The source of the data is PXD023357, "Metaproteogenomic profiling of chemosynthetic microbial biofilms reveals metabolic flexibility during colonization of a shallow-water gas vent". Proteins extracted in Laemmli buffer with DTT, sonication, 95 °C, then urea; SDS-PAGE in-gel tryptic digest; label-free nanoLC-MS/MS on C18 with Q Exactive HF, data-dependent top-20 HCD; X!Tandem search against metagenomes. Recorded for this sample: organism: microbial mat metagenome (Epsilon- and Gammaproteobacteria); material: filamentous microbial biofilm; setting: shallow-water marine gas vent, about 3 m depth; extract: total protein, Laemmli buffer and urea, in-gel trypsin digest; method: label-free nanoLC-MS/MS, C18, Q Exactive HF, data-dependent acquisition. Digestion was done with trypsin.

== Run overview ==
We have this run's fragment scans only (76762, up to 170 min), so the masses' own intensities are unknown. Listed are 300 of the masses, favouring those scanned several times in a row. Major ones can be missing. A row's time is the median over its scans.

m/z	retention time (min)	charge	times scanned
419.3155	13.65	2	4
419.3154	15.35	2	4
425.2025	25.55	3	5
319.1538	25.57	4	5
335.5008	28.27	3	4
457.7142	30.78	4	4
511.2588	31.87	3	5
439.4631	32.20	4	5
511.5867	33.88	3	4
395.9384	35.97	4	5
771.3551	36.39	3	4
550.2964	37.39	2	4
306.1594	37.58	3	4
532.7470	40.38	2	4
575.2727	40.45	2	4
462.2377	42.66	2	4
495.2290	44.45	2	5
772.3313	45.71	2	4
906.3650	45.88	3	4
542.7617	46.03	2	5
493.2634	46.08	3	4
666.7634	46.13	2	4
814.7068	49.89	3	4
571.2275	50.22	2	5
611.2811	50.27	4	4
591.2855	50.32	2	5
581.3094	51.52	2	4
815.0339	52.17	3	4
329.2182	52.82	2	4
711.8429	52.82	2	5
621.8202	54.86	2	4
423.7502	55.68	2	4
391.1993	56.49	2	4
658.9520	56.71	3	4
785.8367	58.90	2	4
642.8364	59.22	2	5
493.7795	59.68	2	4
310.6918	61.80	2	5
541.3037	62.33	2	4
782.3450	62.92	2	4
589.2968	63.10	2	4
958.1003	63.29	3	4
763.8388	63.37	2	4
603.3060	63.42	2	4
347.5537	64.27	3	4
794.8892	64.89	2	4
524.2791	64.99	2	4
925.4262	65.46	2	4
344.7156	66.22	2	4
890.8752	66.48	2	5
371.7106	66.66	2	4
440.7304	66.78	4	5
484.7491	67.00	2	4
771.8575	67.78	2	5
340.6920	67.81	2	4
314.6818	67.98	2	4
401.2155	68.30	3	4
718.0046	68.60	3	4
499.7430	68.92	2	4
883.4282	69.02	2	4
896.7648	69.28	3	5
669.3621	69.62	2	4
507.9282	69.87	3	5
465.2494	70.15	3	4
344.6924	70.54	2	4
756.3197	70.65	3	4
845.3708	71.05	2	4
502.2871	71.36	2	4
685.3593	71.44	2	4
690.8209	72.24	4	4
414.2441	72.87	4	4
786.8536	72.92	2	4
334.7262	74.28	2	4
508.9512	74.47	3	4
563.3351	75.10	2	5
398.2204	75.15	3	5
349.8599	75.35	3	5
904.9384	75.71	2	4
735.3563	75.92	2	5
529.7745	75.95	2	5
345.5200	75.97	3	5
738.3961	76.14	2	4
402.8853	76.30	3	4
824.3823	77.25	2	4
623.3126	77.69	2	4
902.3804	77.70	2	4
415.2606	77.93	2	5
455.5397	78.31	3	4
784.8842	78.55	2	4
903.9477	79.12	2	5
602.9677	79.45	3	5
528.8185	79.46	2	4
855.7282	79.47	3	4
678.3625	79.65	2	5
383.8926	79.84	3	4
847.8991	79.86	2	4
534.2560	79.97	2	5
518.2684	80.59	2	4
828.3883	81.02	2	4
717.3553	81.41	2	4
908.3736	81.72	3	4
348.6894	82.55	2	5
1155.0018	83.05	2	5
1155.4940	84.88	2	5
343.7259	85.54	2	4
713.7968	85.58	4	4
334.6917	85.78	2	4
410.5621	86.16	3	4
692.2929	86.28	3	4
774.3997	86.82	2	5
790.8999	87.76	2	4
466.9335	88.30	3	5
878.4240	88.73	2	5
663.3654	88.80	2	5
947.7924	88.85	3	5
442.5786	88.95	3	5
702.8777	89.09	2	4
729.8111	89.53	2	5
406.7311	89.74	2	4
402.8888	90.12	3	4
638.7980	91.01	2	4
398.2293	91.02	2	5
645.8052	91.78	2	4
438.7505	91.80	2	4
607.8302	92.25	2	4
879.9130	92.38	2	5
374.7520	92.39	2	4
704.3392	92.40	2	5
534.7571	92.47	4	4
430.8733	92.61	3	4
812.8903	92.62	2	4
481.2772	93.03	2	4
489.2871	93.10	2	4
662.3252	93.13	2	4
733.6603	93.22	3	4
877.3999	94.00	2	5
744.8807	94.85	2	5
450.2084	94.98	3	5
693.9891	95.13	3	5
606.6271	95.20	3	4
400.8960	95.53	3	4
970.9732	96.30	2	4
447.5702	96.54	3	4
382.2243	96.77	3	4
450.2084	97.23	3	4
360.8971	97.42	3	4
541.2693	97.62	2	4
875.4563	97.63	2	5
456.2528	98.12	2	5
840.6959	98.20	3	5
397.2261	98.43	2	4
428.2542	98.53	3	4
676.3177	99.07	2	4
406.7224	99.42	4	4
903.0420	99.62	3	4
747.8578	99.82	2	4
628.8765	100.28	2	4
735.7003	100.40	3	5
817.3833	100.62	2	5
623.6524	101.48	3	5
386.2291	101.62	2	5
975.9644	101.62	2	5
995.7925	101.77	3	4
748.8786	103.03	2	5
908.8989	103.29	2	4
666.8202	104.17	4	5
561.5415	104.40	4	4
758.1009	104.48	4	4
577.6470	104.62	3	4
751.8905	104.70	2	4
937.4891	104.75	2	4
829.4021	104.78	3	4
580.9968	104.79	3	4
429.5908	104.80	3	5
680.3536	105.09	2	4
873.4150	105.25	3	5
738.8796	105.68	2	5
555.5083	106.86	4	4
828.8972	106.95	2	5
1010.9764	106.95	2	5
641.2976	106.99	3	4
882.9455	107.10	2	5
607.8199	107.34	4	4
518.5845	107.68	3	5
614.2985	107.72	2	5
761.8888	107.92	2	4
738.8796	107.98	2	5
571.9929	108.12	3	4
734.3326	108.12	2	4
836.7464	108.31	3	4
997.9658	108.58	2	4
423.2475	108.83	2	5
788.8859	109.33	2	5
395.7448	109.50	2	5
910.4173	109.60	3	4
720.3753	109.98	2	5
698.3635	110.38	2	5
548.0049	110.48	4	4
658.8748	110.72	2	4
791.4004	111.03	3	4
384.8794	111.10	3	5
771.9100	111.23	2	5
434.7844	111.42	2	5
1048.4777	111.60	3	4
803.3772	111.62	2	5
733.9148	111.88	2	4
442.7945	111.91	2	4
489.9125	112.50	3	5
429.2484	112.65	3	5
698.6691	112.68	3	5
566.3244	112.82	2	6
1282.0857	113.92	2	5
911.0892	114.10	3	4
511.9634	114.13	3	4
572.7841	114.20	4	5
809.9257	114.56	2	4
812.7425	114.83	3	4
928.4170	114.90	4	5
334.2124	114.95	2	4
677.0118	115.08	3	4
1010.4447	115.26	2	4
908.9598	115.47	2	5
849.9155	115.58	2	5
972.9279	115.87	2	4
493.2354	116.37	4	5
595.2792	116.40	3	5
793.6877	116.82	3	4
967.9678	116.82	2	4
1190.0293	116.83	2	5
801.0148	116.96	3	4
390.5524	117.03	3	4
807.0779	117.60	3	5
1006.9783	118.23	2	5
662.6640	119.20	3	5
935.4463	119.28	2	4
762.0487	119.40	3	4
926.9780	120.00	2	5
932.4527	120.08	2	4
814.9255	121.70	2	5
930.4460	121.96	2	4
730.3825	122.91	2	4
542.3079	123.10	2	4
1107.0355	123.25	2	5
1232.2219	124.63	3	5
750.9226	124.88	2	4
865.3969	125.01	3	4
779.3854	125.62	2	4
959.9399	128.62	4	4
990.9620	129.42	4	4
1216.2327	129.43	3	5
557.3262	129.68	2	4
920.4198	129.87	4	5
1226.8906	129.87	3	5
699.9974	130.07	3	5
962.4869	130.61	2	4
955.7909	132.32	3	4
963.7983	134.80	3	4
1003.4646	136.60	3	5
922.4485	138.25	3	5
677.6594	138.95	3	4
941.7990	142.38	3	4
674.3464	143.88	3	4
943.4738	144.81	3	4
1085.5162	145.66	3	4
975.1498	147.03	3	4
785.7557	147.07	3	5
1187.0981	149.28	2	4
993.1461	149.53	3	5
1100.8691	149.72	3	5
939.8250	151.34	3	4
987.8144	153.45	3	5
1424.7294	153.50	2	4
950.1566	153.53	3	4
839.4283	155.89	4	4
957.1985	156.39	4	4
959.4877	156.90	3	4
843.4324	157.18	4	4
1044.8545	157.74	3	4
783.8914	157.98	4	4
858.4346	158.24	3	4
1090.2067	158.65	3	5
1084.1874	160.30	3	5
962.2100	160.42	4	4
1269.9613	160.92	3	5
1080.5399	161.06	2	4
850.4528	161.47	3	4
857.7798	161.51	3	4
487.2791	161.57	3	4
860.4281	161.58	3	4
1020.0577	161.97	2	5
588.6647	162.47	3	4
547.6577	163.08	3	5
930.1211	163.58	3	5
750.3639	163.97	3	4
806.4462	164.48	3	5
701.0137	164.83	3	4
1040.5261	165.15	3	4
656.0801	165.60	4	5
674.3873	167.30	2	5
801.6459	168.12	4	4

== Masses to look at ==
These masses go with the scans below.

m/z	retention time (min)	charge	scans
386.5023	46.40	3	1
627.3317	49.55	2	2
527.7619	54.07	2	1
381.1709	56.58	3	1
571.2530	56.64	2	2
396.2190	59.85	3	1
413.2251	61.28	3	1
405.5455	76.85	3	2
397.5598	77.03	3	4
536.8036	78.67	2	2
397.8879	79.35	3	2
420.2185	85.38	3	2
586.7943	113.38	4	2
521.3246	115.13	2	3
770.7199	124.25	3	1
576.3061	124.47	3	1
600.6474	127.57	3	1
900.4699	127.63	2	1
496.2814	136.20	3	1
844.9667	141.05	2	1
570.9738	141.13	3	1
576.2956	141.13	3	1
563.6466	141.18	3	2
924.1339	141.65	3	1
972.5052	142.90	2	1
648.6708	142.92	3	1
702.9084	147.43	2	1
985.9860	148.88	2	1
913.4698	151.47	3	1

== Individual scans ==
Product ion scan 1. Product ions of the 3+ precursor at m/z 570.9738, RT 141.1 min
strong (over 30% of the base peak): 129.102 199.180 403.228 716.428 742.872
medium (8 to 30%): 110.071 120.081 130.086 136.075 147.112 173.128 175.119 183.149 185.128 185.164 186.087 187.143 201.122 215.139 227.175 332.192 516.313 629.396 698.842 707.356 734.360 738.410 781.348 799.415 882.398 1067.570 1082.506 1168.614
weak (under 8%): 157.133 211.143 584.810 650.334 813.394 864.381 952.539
Sequence: LIANMTDTISLIAGQK and a sodium ion in place of a proton (+21.982 Da), position not fixed by the fragments [probable]
Peaks accounted for: 129.102 y1-H2O, 130.086 y1-NH3, 147.112 y1, 157.133 int. IA-CO, 173.128 int. IS-CO, 185.128 int. IA, 186.087 int. AN, 187.143 int. TI-CO, 199.180 a2, 201.122 int. IS, 215.139 int. TI, 227.175 b2, 332.192 y3, 403.228 y4, 516.313 y5, 584.810 y11^2+, 629.396 y6, 650.334 y12^2+, 698.842 y13-NH3^2+, 707.356 y13^2+, 716.428 y7, 734.360 y14-NH3^2+, 742.872 y14^2+, 781.348 b7, 799.415 y15^2+, 864.381 b8-H2O, 882.398 b8, 1067.570 y10, 1082.506 b10, 1168.614 y11

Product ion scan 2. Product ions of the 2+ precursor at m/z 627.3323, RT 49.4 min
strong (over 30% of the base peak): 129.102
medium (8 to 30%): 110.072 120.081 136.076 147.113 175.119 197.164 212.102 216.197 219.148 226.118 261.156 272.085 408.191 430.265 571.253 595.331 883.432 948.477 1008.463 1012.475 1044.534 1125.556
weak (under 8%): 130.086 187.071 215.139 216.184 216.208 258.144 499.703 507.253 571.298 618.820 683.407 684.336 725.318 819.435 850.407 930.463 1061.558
Sequence: KIEAQIYM(ox)NK [secure]
Peaks accounted for: 129.102 y1-H2O, 130.086 y1-NH3, 136.076 Imm-Y, 147.113 y1, 261.156 y2, 408.191 y3, 507.253 y4-CH4SO, 571.253 y4, 595.331 precursor-CH4SO^2+, 618.820 precursor-NH3^2+, 683.407 b6, 684.336 y5, 819.435 y7-CH4SO, 883.432 y7, 948.477 y8-CH4SO, 1012.475 y8, 1061.558 y9-CH4SO, 1125.556 y9

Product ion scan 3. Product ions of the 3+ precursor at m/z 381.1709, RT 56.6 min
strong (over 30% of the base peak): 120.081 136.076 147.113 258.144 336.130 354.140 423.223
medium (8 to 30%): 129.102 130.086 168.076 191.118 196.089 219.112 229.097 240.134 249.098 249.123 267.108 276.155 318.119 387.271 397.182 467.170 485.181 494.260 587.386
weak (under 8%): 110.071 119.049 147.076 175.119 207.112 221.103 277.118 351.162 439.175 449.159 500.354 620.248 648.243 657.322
Sequence: EHSMYAFEK [secure]
Peaks accounted for: 110.071 Imm-H, 120.081 Imm-F, 129.102 y1-H2O, 130.086 y1-NH3, 136.076 Imm-Y, 147.113 y1, 191.118 int. AF-CO, 219.112 int. AF, 249.098 b2-H2O, 249.123 int. FE-CO, 258.144 y2-H2O, 267.108 b2, 276.155 y2, 277.118 int. FE, 336.130 b3-H2O, 354.140 b3, 423.223 y3, 467.170 b4-H2O, 485.181 b4, 494.260 y4, 620.248 a5, 648.243 b5, 657.322 y5

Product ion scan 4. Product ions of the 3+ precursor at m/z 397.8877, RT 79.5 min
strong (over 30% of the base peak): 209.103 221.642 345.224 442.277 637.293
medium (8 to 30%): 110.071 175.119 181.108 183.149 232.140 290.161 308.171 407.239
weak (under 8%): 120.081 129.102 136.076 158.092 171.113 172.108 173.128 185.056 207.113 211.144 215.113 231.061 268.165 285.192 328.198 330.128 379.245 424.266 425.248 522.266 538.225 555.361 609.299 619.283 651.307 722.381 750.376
Sequence: HAVVN(deam)DLPLGR [secure]
Peaks accounted for: 110.071 Imm-H, 158.092 y1-NH3, 171.113 int. AV, 175.119 y1, 181.108 a2, 183.149 int. LP-CO, 209.103 b2, 211.144 int. LP, 215.113 y2-NH3, 221.642 y4^2+, 231.061 int. N(deam)D, 232.140 y2, 268.165 int. PLG, 290.161 b3-H2O, 308.171 b3, 328.198 y3-NH3, 330.128 int. VN(deam)D, 345.224 y3, 379.245 a4, 407.239 b4, 424.266 y4-H2O, 425.248 y4-NH3, 442.277 y4, 522.266 b5, 555.361 y5, 609.299 a6, 619.283 b6-H2O, 637.293 b6, 722.381 a7, 750.376 b7

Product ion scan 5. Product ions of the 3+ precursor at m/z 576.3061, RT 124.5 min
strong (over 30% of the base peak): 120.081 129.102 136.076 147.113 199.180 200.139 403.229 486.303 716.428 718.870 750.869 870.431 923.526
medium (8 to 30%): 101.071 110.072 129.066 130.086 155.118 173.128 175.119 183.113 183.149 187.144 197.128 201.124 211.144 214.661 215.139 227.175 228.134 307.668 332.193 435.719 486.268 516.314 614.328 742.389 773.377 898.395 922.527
Sequence: LIANM(ox)TDTISLIAGQK with a sodium ion in place of a proton (+21.982 Da); the site is not settled [uncertain]
Peaks accounted for: 101.071 Imm-Q, 129.102 y1-H2O, 130.086 y1-NH3, 147.113 y1, 199.180 a2, 227.175 b2, 332.193 y3, 403.229 y4, 516.314 y5, 716.428 y7, 718.870 y14-CH4SO^2+, 750.869 y14^2+, 898.395 b8

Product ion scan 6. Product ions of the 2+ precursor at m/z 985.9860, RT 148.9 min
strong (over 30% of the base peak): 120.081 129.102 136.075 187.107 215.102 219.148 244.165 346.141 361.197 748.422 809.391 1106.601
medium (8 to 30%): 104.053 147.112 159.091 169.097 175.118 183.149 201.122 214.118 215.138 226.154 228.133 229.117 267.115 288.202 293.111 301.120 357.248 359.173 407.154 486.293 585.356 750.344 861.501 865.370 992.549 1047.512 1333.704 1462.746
Sequence: DVMYENLNMIYVEIPK [secure]
Peaks accounted for: 104.053 Imm-M, 129.102 y1-H2O, 136.075 Imm-Y, 147.112 y1, 187.107 a2, 201.122 int. VE-CO, 215.102 b2, 226.154 y2-H2O, 228.133 int. NL, 229.117 int. VE, 244.165 y2, 293.111 int. YE, 346.141 b3, 357.248 y3, 359.173 int. LNM, 407.154 int. YEN, 486.293 y4, 585.356 y5, 748.422 y6, 861.501 y7, 865.370 b7, 992.549 y8, 1106.601 y9, 1333.704 y11, 1462.746 y12

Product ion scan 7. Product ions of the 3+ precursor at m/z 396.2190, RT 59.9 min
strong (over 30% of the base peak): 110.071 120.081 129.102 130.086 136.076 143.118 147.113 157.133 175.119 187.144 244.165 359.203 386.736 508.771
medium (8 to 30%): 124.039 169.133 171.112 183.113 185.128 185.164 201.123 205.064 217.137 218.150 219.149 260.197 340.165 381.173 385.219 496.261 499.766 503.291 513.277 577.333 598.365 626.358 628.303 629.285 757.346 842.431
Sequence: AVEDIRDQLK [probable]
Peaks accounted for: 129.102 y1-H2O, 130.086 y1-NH3, 143.118 a2, 147.113 y1, 171.112 b2, 260.197 y2, 385.219 int. DIR, 386.736 y6^2+, 499.766 y8-H2O^2+, 508.771 y8^2+, 513.277 int. IRDQ

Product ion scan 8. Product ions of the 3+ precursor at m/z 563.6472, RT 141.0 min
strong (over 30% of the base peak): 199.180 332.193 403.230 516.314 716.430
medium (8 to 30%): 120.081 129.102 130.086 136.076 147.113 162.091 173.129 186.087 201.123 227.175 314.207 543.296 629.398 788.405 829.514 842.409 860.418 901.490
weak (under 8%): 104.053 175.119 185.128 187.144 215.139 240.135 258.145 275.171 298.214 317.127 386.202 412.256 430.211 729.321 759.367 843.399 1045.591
Compared with scan 1, the neutral mass is about 21.98 Da lighter. The peaks in common include that scan's b2, y1, y3, y4, y5, y6 and y7. Moved by the same mass: scan 1's b7 to 759.367, b8 to 860.418, y10 to 1045.591.
Sequence: LIANMTDTISLIAGQK [secure]
Peaks accounted for: 104.053 Imm-M, 129.102 y1-H2O, 130.086 y1-NH3, 147.113 y1, 173.129 int. IS-CO, 185.128 int. IA, 186.087 int. AN, 187.144 int. TI-CO, 199.180 a2, 201.123 int. IS, 215.139 int. TI, 227.175 b2, 258.145 y2-NH3, 275.171 y2, 298.214 b3, 314.207 int. ISL, 317.127 int. ANM, 332.193 y3, 386.202 y4-NH3, 403.230 y4, 412.256 b4, 430.211 int. IANM, 516.314 y5, 543.296 b5, 629.398 y6, 716.430 y7, 759.367 b7, 829.514 y8, 842.409 b8-H2O, 843.399 b8-NH3, 860.418 b8, 1045.591 y10

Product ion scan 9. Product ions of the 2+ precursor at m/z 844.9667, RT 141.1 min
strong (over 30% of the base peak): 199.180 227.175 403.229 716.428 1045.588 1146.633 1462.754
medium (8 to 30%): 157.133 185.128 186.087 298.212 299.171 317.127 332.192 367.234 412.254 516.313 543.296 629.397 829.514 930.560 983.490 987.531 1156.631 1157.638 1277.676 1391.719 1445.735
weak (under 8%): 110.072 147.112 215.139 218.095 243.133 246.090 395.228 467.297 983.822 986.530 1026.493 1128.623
Same neutral mass as scan 8, in a different charge state and at about the same time. Recurring here: that scan's y1, y3, y4, y5, y6, y7, y8 and y10.
Sequence: LIANMTDTISLIAGQK [secure]
Peaks accounted for: 147.112 y1, 157.133 int. IA-CO, 185.128 int. IA, 186.087 int. AN, 199.180 a2, 215.139 int. TI, 218.095 int. NM-CO, 227.175 b2, 246.090 int. NM, 298.212 b3, 299.171 int. IAN, 317.127 int. ANM, 332.192 y3, 395.228 b4-NH3, 403.229 y4, 412.254 b4, 516.313 y5, 543.296 b5, 629.397 y6, 716.428 y7, 829.514 y8, 930.560 y9, 1045.588 y10, 1128.623 y11-H2O, 1146.633 y11, 1277.676 y12, 1391.719 y13, 1445.735 y14-NH3, 1462.754 y14

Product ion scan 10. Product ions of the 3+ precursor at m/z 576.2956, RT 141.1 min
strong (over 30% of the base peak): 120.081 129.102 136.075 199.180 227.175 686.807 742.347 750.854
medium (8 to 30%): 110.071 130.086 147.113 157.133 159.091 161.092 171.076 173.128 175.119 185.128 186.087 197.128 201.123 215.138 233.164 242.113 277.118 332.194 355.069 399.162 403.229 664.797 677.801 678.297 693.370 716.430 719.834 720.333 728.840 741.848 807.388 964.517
Sequence: LIANMTDTISLIAGQK and a calcium ion in place of two protons (+37.947 Da), position not fixed by the fragments [uncertain]
Peaks accounted for: 129.102 y1-H2O, 130.086 y1-NH3, 147.113 y1, 199.180 a2, 227.175 b2, 332.194 y3, 403.229 y4, 716.430 y7, 741.848 y14-H2O^2+, 742.347 y14-NH3^2+, 750.854 y14^2+, 807.388 y15^2+

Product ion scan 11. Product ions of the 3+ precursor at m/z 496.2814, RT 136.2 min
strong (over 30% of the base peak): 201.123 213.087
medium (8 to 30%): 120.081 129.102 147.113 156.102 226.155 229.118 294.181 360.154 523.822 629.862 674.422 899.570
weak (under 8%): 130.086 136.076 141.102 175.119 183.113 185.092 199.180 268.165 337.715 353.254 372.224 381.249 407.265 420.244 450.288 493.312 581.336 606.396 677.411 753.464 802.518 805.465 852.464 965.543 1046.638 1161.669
Sequence: DIPDFPKPGIIFK [secure]
Peaks accounted for: 120.081 Imm-F, 129.102 y1-H2O, 130.086 y1-NH3, 147.113 y1, 185.092 int. PD-CO, 201.123 a2, 213.087 int. PD, 226.155 int. PK, 229.118 b2, 268.165 int. PGI, 294.181 y2, 337.715 y6^2+, 360.154 int. PDF, 381.249 int. PGII, 407.265 y3, 420.244 y11^3+, 450.288 y8^2+, 493.312 int. PKPGI, 523.822 y9^2+, 581.336 y10^2+, 606.396 int. PKPGII, 629.862 y11^2+, 674.422 y6, 802.518 y7, 899.570 y8, 1046.638 y9, 1161.669 y10

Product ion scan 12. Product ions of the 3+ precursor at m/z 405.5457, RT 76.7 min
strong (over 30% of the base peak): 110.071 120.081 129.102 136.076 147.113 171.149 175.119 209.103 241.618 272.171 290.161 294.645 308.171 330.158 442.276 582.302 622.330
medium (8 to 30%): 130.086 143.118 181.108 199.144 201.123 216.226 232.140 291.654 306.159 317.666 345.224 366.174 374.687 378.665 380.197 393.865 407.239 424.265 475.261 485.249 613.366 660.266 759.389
Relative to scan 4, the neutral mass is about 22.97 Da heavier. The peaks in common include that scan's b2, b3, b4, y1, y2, y3 and y4. Moved by the same mass: scan 4's b6 to 660.266.
Sequence: HAVVNDLPLGR with an aluminium ion in place of three protons (+23.958 Da) (unlocalised) [probable]
Peaks accounted for: 110.071 Imm-H, 175.119 y1, 181.108 a2, 209.103 b2, 232.140 y2, 290.161 b3-H2O, 308.171 b3, 345.224 y3, 378.665 b7-NH3^2+, 407.239 b4, 424.265 y4-H2O, 442.276 y4, 660.266 b6

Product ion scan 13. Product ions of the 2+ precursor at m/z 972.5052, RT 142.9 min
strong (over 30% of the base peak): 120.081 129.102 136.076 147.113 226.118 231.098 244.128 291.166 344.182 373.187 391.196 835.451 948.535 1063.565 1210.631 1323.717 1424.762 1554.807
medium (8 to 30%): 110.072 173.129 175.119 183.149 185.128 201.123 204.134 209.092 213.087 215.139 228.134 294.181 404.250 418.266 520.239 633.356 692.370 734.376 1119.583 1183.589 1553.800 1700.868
Sequence: EKFDTLFDLTTTQLSGK [secure]
Peaks accounted for: 120.081 Imm-F, 129.102 y1-H2O, 147.113 y1, 173.129 int. LS-CO, 201.123 int. LS, 204.134 y2, 215.139 int. TL, 291.166 y3, 391.196 int. KFD, 404.250 y4, 520.239 b4, 633.356 y6, 734.376 b6, 835.451 y8, 948.535 y9, 1063.565 y10, 1210.631 y11, 1323.717 y12, 1424.762 y13

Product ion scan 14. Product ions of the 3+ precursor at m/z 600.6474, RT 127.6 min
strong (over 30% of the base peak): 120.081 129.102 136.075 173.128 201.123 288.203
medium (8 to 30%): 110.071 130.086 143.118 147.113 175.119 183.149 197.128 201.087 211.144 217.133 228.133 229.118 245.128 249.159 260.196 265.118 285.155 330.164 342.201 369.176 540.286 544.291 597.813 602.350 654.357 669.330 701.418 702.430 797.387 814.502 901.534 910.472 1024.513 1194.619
Sequence: SLEYLGLNLQEHDIR [secure]
Peaks accounted for: 110.071 Imm-H, 136.075 Imm-Y, 173.128 a2, 175.119 y1, 201.123 b2, 228.133 int. LN, 229.118 int. DI, 285.155 int. GLN, 288.203 y2, 330.164 b3, 540.286 y4, 597.813 y10^2+, 654.357 y11^2+, 669.330 y5, 797.387 y6, 910.472 y7, 1024.513 y8, 1194.619 y10

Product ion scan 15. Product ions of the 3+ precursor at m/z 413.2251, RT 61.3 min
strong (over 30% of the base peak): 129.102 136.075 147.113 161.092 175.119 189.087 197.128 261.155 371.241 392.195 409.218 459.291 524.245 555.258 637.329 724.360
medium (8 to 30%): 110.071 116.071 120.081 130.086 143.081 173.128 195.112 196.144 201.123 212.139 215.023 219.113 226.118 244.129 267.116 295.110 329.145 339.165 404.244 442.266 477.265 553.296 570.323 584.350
Against scan 2, this peptide measures about 16.00 Da lighter. The peaks in common include scan 2's y1 and y2. Moved by the same mass: that scan's y3 to 392.195, y4 to 555.258.
Sequence: KIEAQIYMNK [secure]
Peaks accounted for: 129.102 y1-H2O, 130.086 y1-NH3, 136.075 Imm-Y, 147.113 y1, 244.129 y2-NH3, 261.155 y2, 329.145 int. EAQ, 392.195 y3, 442.266 b4, 553.296 b5-NH3, 555.258 y4, 570.323 b5

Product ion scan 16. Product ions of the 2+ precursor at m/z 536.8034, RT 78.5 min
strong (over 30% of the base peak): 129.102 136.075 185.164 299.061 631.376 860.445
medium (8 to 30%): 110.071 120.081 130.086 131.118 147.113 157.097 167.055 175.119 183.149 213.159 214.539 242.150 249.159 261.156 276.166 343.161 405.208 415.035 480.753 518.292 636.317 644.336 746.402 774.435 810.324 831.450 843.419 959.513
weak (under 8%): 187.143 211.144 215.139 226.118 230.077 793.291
Sequence: IVNDLIETR [secure]
Peaks accounted for: 175.119 y1, 185.164 a2, 213.159 b2, 230.077 int. ND, 276.166 y2, 343.161 int. NDL, 405.208 y3, 518.292 y4, 631.376 y5, 746.402 y6, 843.419 y7-NH3, 860.445 y7, 959.513 y8

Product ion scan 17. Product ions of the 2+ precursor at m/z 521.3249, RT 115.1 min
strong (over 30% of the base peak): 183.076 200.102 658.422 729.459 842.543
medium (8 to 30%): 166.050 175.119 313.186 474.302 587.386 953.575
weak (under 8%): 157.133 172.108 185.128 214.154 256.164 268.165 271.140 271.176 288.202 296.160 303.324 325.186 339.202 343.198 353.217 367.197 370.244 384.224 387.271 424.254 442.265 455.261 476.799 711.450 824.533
Sequence: AQIAALSVIR [secure]
Peaks accounted for: 157.133 int. IA-CO, 172.108 a2, 175.119 y1, 183.076 b2-NH3, 185.128 int. IA, 200.102 b2, 256.164 int. IAA, 271.176 y2-NH3, 288.202 y2, 296.160 b3-NH3, 313.186 b3, 343.198 int. AALS, 367.197 b4-NH3, 370.244 y3-NH3, 384.224 b4, 387.271 y3, 455.261 b5, 474.302 y4, 476.799 y9-H2O^2+, 587.386 y5, 658.422 y6, 711.450 y7-H2O, 729.459 y7, 824.533 y8-H2O, 842.543 y8, 953.575 y9-NH3

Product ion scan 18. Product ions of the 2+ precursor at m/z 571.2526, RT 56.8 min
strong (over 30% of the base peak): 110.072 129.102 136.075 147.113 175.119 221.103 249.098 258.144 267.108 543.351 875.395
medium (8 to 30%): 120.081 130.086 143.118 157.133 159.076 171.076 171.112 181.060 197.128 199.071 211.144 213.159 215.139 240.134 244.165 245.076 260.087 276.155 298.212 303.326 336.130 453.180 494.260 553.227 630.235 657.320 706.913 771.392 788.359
Same neutral mass as scan 3, at another charge and at about the same time. The peaks in common include scan 3's b2, y1, y2, y4 and y5.
Sequence: EHSMYAFEK [secure]
Peaks accounted for: 110.072 Imm-H, 120.081 Imm-F, 129.102 y1-H2O, 130.086 y1-NH3, 136.075 Imm-Y, 147.113 y1, 249.098 b2-H2O, 258.144 y2-H2O, 267.108 b2, 276.155 y2, 336.130 b3-H2O, 453.180 int. SMYA, 494.260 y4, 630.235 b5-H2O, 657.320 y5, 788.359 y6, 875.395 y7

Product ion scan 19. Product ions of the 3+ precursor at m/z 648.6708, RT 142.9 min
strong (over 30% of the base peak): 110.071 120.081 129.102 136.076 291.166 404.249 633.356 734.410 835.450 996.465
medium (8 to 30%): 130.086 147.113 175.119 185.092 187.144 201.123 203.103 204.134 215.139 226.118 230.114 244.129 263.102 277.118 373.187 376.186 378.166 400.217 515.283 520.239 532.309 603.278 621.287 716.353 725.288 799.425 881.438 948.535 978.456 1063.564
The same neutral mass as scan 13, in a different charge state and at about the same time. The peaks in common include that scan's y1, y2, y3, y4, y6, y8, y9 and y10.
Sequence: EKFDTLFDLTTTQLSGK [secure]
Peaks accounted for: 120.081 Imm-F, 129.102 y1-H2O, 130.086 y1-NH3, 147.113 y1, 185.092 int. TT-H2O, 187.144 int. TL-CO, 201.123 int. LS, 203.103 int. TT, 204.134 y2, 215.139 int. TL, 230.114 int. TQ, 263.102 int. FD, 291.166 y3, 376.186 int. LFD, 404.249 y4, 515.283 y5-NH3, 520.239 b4, 532.309 y5, 603.278 b5-H2O, 621.287 b5, 633.356 y6, 716.353 b6-H2O, 734.410 y7, 835.450 y8, 881.438 b7, 948.535 y9, 978.456 b8-H2O, 996.465 b8, 1063.564 y10

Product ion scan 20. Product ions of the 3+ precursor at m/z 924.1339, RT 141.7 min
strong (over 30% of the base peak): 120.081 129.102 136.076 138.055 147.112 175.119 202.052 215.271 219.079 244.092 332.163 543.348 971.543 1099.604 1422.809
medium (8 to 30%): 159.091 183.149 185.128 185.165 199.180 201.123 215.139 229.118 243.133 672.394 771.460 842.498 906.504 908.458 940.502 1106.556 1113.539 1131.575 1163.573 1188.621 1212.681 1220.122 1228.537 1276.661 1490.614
Sequence: AM(ox)LLDM(ox)SVASHC(cam)PLLQEAVEPLSVK [secure]
Peaks accounted for: 129.102 y1-H2O, 147.112 y1, 201.123 int. LS, 215.139 y4-NH3^2+, 219.079 b2, 229.118 int. LD, 332.163 b3, 543.348 y5, 672.394 y6, 771.460 y7, 842.498 y8, 971.543 y9, 1099.604 y10, 1131.575 y21-CH4SO^2+, 1163.573 y21^2+, 1212.681 y11, 1220.122 y22^2+, 1276.661 y23^2+, 1422.809 y13

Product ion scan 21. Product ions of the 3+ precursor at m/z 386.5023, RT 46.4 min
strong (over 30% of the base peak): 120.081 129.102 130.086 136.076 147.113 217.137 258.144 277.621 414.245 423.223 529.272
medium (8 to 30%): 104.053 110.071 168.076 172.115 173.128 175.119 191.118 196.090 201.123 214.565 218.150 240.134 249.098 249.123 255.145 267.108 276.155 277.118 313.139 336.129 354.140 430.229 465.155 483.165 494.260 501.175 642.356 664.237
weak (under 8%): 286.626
Compared with scan 3, the neutral mass is about 15.99 Da heavier. Recurring here: scan 3's b2, b3, y1, y2, y3 and y4. Shifted by that mass: scan 3's b4 to 501.175, b5 to 664.237.
Sequence: EHSM(ox)YAFEK [secure]
Peaks accounted for: 104.053 Imm-M, 110.071 Imm-H, 120.081 Imm-F, 129.102 y1-H2O, 130.086 y1-NH3, 136.076 Imm-Y, 147.113 y1, 249.098 b2-H2O, 249.123 int. FE-CO, 258.144 y2-H2O, 267.108 b2, 276.155 y2, 277.118 int. FE, 336.129 b3-H2O, 354.140 b3, 423.223 y3, 483.165 b4-H2O, 494.260 y4, 501.175 b4, 664.237 b5

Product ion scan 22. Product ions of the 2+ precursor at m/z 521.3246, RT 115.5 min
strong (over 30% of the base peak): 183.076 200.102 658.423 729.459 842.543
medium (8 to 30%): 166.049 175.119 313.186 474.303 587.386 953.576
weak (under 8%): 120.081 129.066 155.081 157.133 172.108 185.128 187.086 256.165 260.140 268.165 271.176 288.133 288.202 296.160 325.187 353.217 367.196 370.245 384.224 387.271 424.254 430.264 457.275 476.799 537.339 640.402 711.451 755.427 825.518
Same precursor as scan 17 and at about the same time. Recurring here: scan 17's y1, y2, y3, y4, y5, y6, y7 and y8.
Sequence: AQIAALSVIR [secure]
Peaks accounted for: 157.133 int. IA-CO, 172.108 a2, 175.119 y1, 183.076 b2-NH3, 185.128 int. IA, 200.102 b2, 256.165 int. IAA, 271.176 y2-NH3, 288.202 y2, 296.160 b3-NH3, 313.186 b3, 367.196 b4-NH3, 370.245 y3-NH3, 384.224 b4, 387.271 y3, 457.275 y4-NH3, 474.303 y4, 476.799 y9-H2O^2+, 587.386 y5, 658.423 y6, 711.451 y7-H2O, 729.459 y7, 825.518 y8-NH3, 842.543 y8, 953.576 y9-NH3

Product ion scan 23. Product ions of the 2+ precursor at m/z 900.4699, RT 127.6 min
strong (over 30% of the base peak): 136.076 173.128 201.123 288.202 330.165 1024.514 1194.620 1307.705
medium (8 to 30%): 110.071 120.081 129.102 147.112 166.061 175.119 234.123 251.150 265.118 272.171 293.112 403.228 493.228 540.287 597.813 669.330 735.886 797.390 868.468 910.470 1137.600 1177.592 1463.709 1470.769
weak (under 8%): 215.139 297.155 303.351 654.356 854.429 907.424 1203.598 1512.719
Same neutral mass as scan 14, at another charge and at about the same time. Recurring here: scan 14's y4, y5, y6, y7, y8, y10, y10^2+ and y11^2+.
Sequence: SLEYLGLNLQEHDIR [secure]
Peaks accounted for: 110.071 Imm-H, 136.076 Imm-Y, 173.128 a2, 175.119 y1, 201.123 b2, 265.118 int. EY-CO, 288.202 y2, 293.112 int. EY, 330.165 b3, 403.228 y3, 493.228 b4, 540.287 y4, 597.813 y10^2+, 654.356 y11^2+, 669.330 y5, 735.886 y12^2+, 797.390 y6, 910.470 y7, 1024.514 y8, 1137.600 y9, 1177.592 y10-NH3, 1194.620 y10, 1307.705 y11, 1470.769 y12, 1512.719 b13

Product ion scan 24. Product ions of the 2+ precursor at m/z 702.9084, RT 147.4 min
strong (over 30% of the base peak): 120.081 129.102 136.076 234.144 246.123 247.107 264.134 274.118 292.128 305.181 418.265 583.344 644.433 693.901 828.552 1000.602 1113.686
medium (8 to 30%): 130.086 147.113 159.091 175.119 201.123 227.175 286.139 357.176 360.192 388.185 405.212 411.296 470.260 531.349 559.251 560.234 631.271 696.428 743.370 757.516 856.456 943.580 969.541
Sequence: QYIGDAILLLASK [uncertain]; else QYIGDAILILASK [uncertain]
Peaks accounted for (best match): 129.102 y1-H2O, 130.086 y1-NH3, 136.076 Imm-Y, 147.113 y1, 227.175 int. IL, 234.144 y2, 264.134 a2, 274.118 b2-H2O, 286.139 int. IGD, 292.128 b2, 305.181 y3, 357.176 int. IGDA, 388.185 b3-NH3, 405.212 b3, 411.296 int. AILL, 418.265 y4, 531.349 y5, 559.251 b5-H2O, 560.234 b5-NH3, 631.271 b6-NH3, 644.433 y6, 693.901 precursor-H2O^2+, 743.370 b7-H2O, 757.516 y7, 828.552 y8, 856.456 b8-H2O, 943.580 y9, 969.541 b9-H2O, 1000.602 y10, 1113.686 y11

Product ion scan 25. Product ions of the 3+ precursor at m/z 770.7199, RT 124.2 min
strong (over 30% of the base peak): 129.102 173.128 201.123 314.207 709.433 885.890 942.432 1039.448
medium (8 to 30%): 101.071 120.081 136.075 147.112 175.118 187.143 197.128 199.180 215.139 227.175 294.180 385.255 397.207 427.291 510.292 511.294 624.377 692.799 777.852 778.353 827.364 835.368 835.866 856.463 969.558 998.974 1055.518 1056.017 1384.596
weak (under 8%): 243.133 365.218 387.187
Sequence: TVLIITDGIGC(cam)KPDSTC(cam)NAFK [secure]
Peaks accounted for: 120.081 Imm-F, 129.102 y1-H2O, 147.112 y1, 173.128 a2, 187.143 int. IT-CO, 197.128 int. IT-H2O, 199.180 int. LI-CO, 201.123 b2, 215.139 int. IT, 227.175 int. LI, 294.180 y2, 314.207 b3, 365.218 y3, 387.187 int. ITDG, 427.291 b4, 692.799 y12^2+, 777.852 y14^2+, 778.353 y14^2+ iso1, 827.364 y7, 835.368 y15^2+, 835.866 y15^2+ iso1, 885.890 y16^2+, 942.432 y17^2+, 998.974 y18^2+, 1039.448 y9, 1055.518 y19^2+, 1056.017 y19^2+ iso1, 1384.596 y12

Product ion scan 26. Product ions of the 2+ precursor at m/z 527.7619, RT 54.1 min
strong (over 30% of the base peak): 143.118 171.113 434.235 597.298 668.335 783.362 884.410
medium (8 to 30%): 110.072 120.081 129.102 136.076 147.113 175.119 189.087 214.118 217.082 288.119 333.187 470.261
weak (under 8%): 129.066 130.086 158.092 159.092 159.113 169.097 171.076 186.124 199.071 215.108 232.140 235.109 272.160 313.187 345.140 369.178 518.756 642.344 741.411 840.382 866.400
Sequence: GITDAYTTGR [secure]
Peaks accounted for: 136.076 Imm-Y, 143.118 a2, 158.092 y1-NH3, 171.113 b2, 175.119 y1, 189.087 int. TD-CO, 199.071 int. TD-H2O, 217.082 int. TD, 232.140 y2, 235.109 int. AY, 272.160 b3, 288.119 int. TDA, 333.187 y3, 369.178 b4-H2O, 434.235 y4, 518.756 precursor-H2O^2+, 597.298 y5, 668.335 y6, 783.362 y7, 866.400 y8-H2O, 884.410 y8

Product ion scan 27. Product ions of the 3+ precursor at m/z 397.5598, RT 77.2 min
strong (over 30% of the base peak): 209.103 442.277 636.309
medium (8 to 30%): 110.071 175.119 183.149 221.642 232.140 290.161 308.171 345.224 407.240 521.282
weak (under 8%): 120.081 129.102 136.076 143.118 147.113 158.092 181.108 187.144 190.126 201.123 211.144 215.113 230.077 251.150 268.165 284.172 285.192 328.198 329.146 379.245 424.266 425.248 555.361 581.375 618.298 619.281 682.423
Against scan 4, this peptide measures about 0.98 Da lighter. Recurring here: that scan's b3, b4, y1, y2, y3, y4, y4^2+ and y5. Moved by the same mass: that scan's b5 to 521.282, b6 to 636.309.
Sequence: HAVVNDLPLGR [secure]
Peaks accounted for: 110.071 Imm-H, 158.092 y1-NH3, 175.119 y1, 181.108 a2, 183.149 int. LP-CO, 209.103 b2, 211.144 int. LP, 215.113 y2-NH3, 221.642 y4^2+, 230.077 int. ND, 232.140 y2, 268.165 int. PLG, 290.161 b3-H2O, 308.171 b3, 328.198 y3-NH3, 329.146 int. VND, 345.224 y3, 379.245 a4, 407.240 b4, 424.266 y4-H2O, 425.248 y4-NH3, 442.277 y4, 521.282 b5, 555.361 y5, 618.298 b6-H2O, 619.281 b6-NH3, 636.309 b6

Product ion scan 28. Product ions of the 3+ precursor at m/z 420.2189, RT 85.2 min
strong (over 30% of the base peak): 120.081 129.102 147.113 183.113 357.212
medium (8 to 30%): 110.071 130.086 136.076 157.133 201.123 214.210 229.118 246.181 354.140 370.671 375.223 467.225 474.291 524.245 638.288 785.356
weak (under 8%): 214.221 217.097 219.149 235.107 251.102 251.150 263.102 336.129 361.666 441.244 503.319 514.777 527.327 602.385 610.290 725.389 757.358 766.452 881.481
Sequence: DTHIGNFVEVK [secure]
Peaks accounted for: 110.071 Imm-H, 120.081 Imm-F, 129.102 y1-H2O, 130.086 y1-NH3, 147.113 y1, 201.123 int. VE-CO, 229.118 int. VE, 246.181 y2, 251.150 int. HI, 336.129 b3-H2O, 354.140 b3, 357.212 y3-H2O, 375.223 y3, 467.225 b4, 474.291 y4, 524.245 b5, 610.290 a6, 638.288 b6, 757.358 a7, 785.356 b7

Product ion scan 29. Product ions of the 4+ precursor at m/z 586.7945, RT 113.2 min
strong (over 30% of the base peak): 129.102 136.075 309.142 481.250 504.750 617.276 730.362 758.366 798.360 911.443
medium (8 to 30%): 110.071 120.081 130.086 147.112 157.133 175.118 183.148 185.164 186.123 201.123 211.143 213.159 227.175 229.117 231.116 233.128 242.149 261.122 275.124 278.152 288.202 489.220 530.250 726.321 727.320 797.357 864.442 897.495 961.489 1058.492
Sequence: HHDVQLVGGMVLHENSIAEMK [probable]
Peaks accounted for: 110.071 Imm-H, 129.102 y1-H2O, 130.086 y1-NH3, 147.112 y1, 275.124 b2, 278.152 y2, 309.142 b5^2+, 489.220 b4, 617.276 b5, 730.362 b6, 758.366 y14^2+, 864.442 y16^2+, 1058.492 y9

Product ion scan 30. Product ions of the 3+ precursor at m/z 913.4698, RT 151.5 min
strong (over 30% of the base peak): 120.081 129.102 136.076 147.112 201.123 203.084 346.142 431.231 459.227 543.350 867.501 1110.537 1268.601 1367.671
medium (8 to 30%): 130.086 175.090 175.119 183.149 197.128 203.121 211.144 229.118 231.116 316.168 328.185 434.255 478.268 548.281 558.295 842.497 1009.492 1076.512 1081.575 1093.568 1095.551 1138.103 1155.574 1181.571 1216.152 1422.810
Compared with scan 20, the neutral mass is about 31.99 Da lighter. The peaks in common include scan 20's y1, y5, y8 and y13.
Sequence: AMLLDMSVASHC(cam)PLLQEAVEPLSVK [probable]
Peaks accounted for: 129.102 y1-H2O, 130.086 y1-NH3, 147.112 y1, 175.090 a2, 203.084 b2, 316.168 b3, 328.185 y6-NH3^2+, 543.350 y5, 842.497 y8, 1155.574 y21^2+, 1422.810 y13

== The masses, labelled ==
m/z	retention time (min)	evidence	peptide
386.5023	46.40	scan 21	EHSM(ox)YAFEK
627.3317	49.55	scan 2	KIEAQIYM(ox)NK
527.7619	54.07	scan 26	GITDAYTTGR
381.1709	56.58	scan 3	EHSMYAFEK
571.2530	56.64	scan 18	EHSMYAFEK
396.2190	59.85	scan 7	AVEDIRDQLK
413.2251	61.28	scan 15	KIEAQIYMNK
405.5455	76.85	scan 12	HAVVNDLPLGR, carrying an aluminium ion in place of three protons (+23.958 Da) at an undetermined site
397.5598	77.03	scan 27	HAVVNDLPLGR
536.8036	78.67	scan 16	IVNDLIETR
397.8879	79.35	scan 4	HAVVN(deam)DLPLGR
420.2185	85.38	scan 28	DTHIGNFVEVK
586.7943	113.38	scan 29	HHDVQLVGGMVLHENSIAEMK
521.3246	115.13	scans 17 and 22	AQIAALSVIR
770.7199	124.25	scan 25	TVLIITDGIGC(cam)KPDSTC(cam)NAFK
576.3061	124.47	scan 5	LIANM(ox)TDTISLIAGQK and a sodium ion in place of a proton (+21.982 Da), position not fixed by the fragments (only a guess)
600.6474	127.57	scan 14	SLEYLGLNLQEHDIR
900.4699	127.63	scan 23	SLEYLGLNLQEHDIR
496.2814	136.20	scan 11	DIPDFPKPGIIFK
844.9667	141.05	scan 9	LIANMTDTISLIAGQK
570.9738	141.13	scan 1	LIANMTDTISLIAGQK plus a sodium ion in place of a proton (+21.982 Da), site not determined
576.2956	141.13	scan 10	LIANMTDTISLIAGQK with a calcium ion in place of two protons (+37.947 Da) (unlocalised) (only a guess)
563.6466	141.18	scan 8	LIANMTDTISLIAGQK
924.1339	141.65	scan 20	AM(ox)LLDM(ox)SVASHC(cam)PLLQEAVEPLSVK
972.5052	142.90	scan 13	EKFDTLFDLTTTQLSGK
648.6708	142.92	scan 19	EKFDTLFDLTTTQLSGK
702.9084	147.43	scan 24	QYIGDAILLLASK (I or L uncertain)
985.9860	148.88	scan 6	DVMYENLNMIYVEIPK
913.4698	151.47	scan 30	AMLLDMSVASHC(cam)PLLQEAVEPLSVK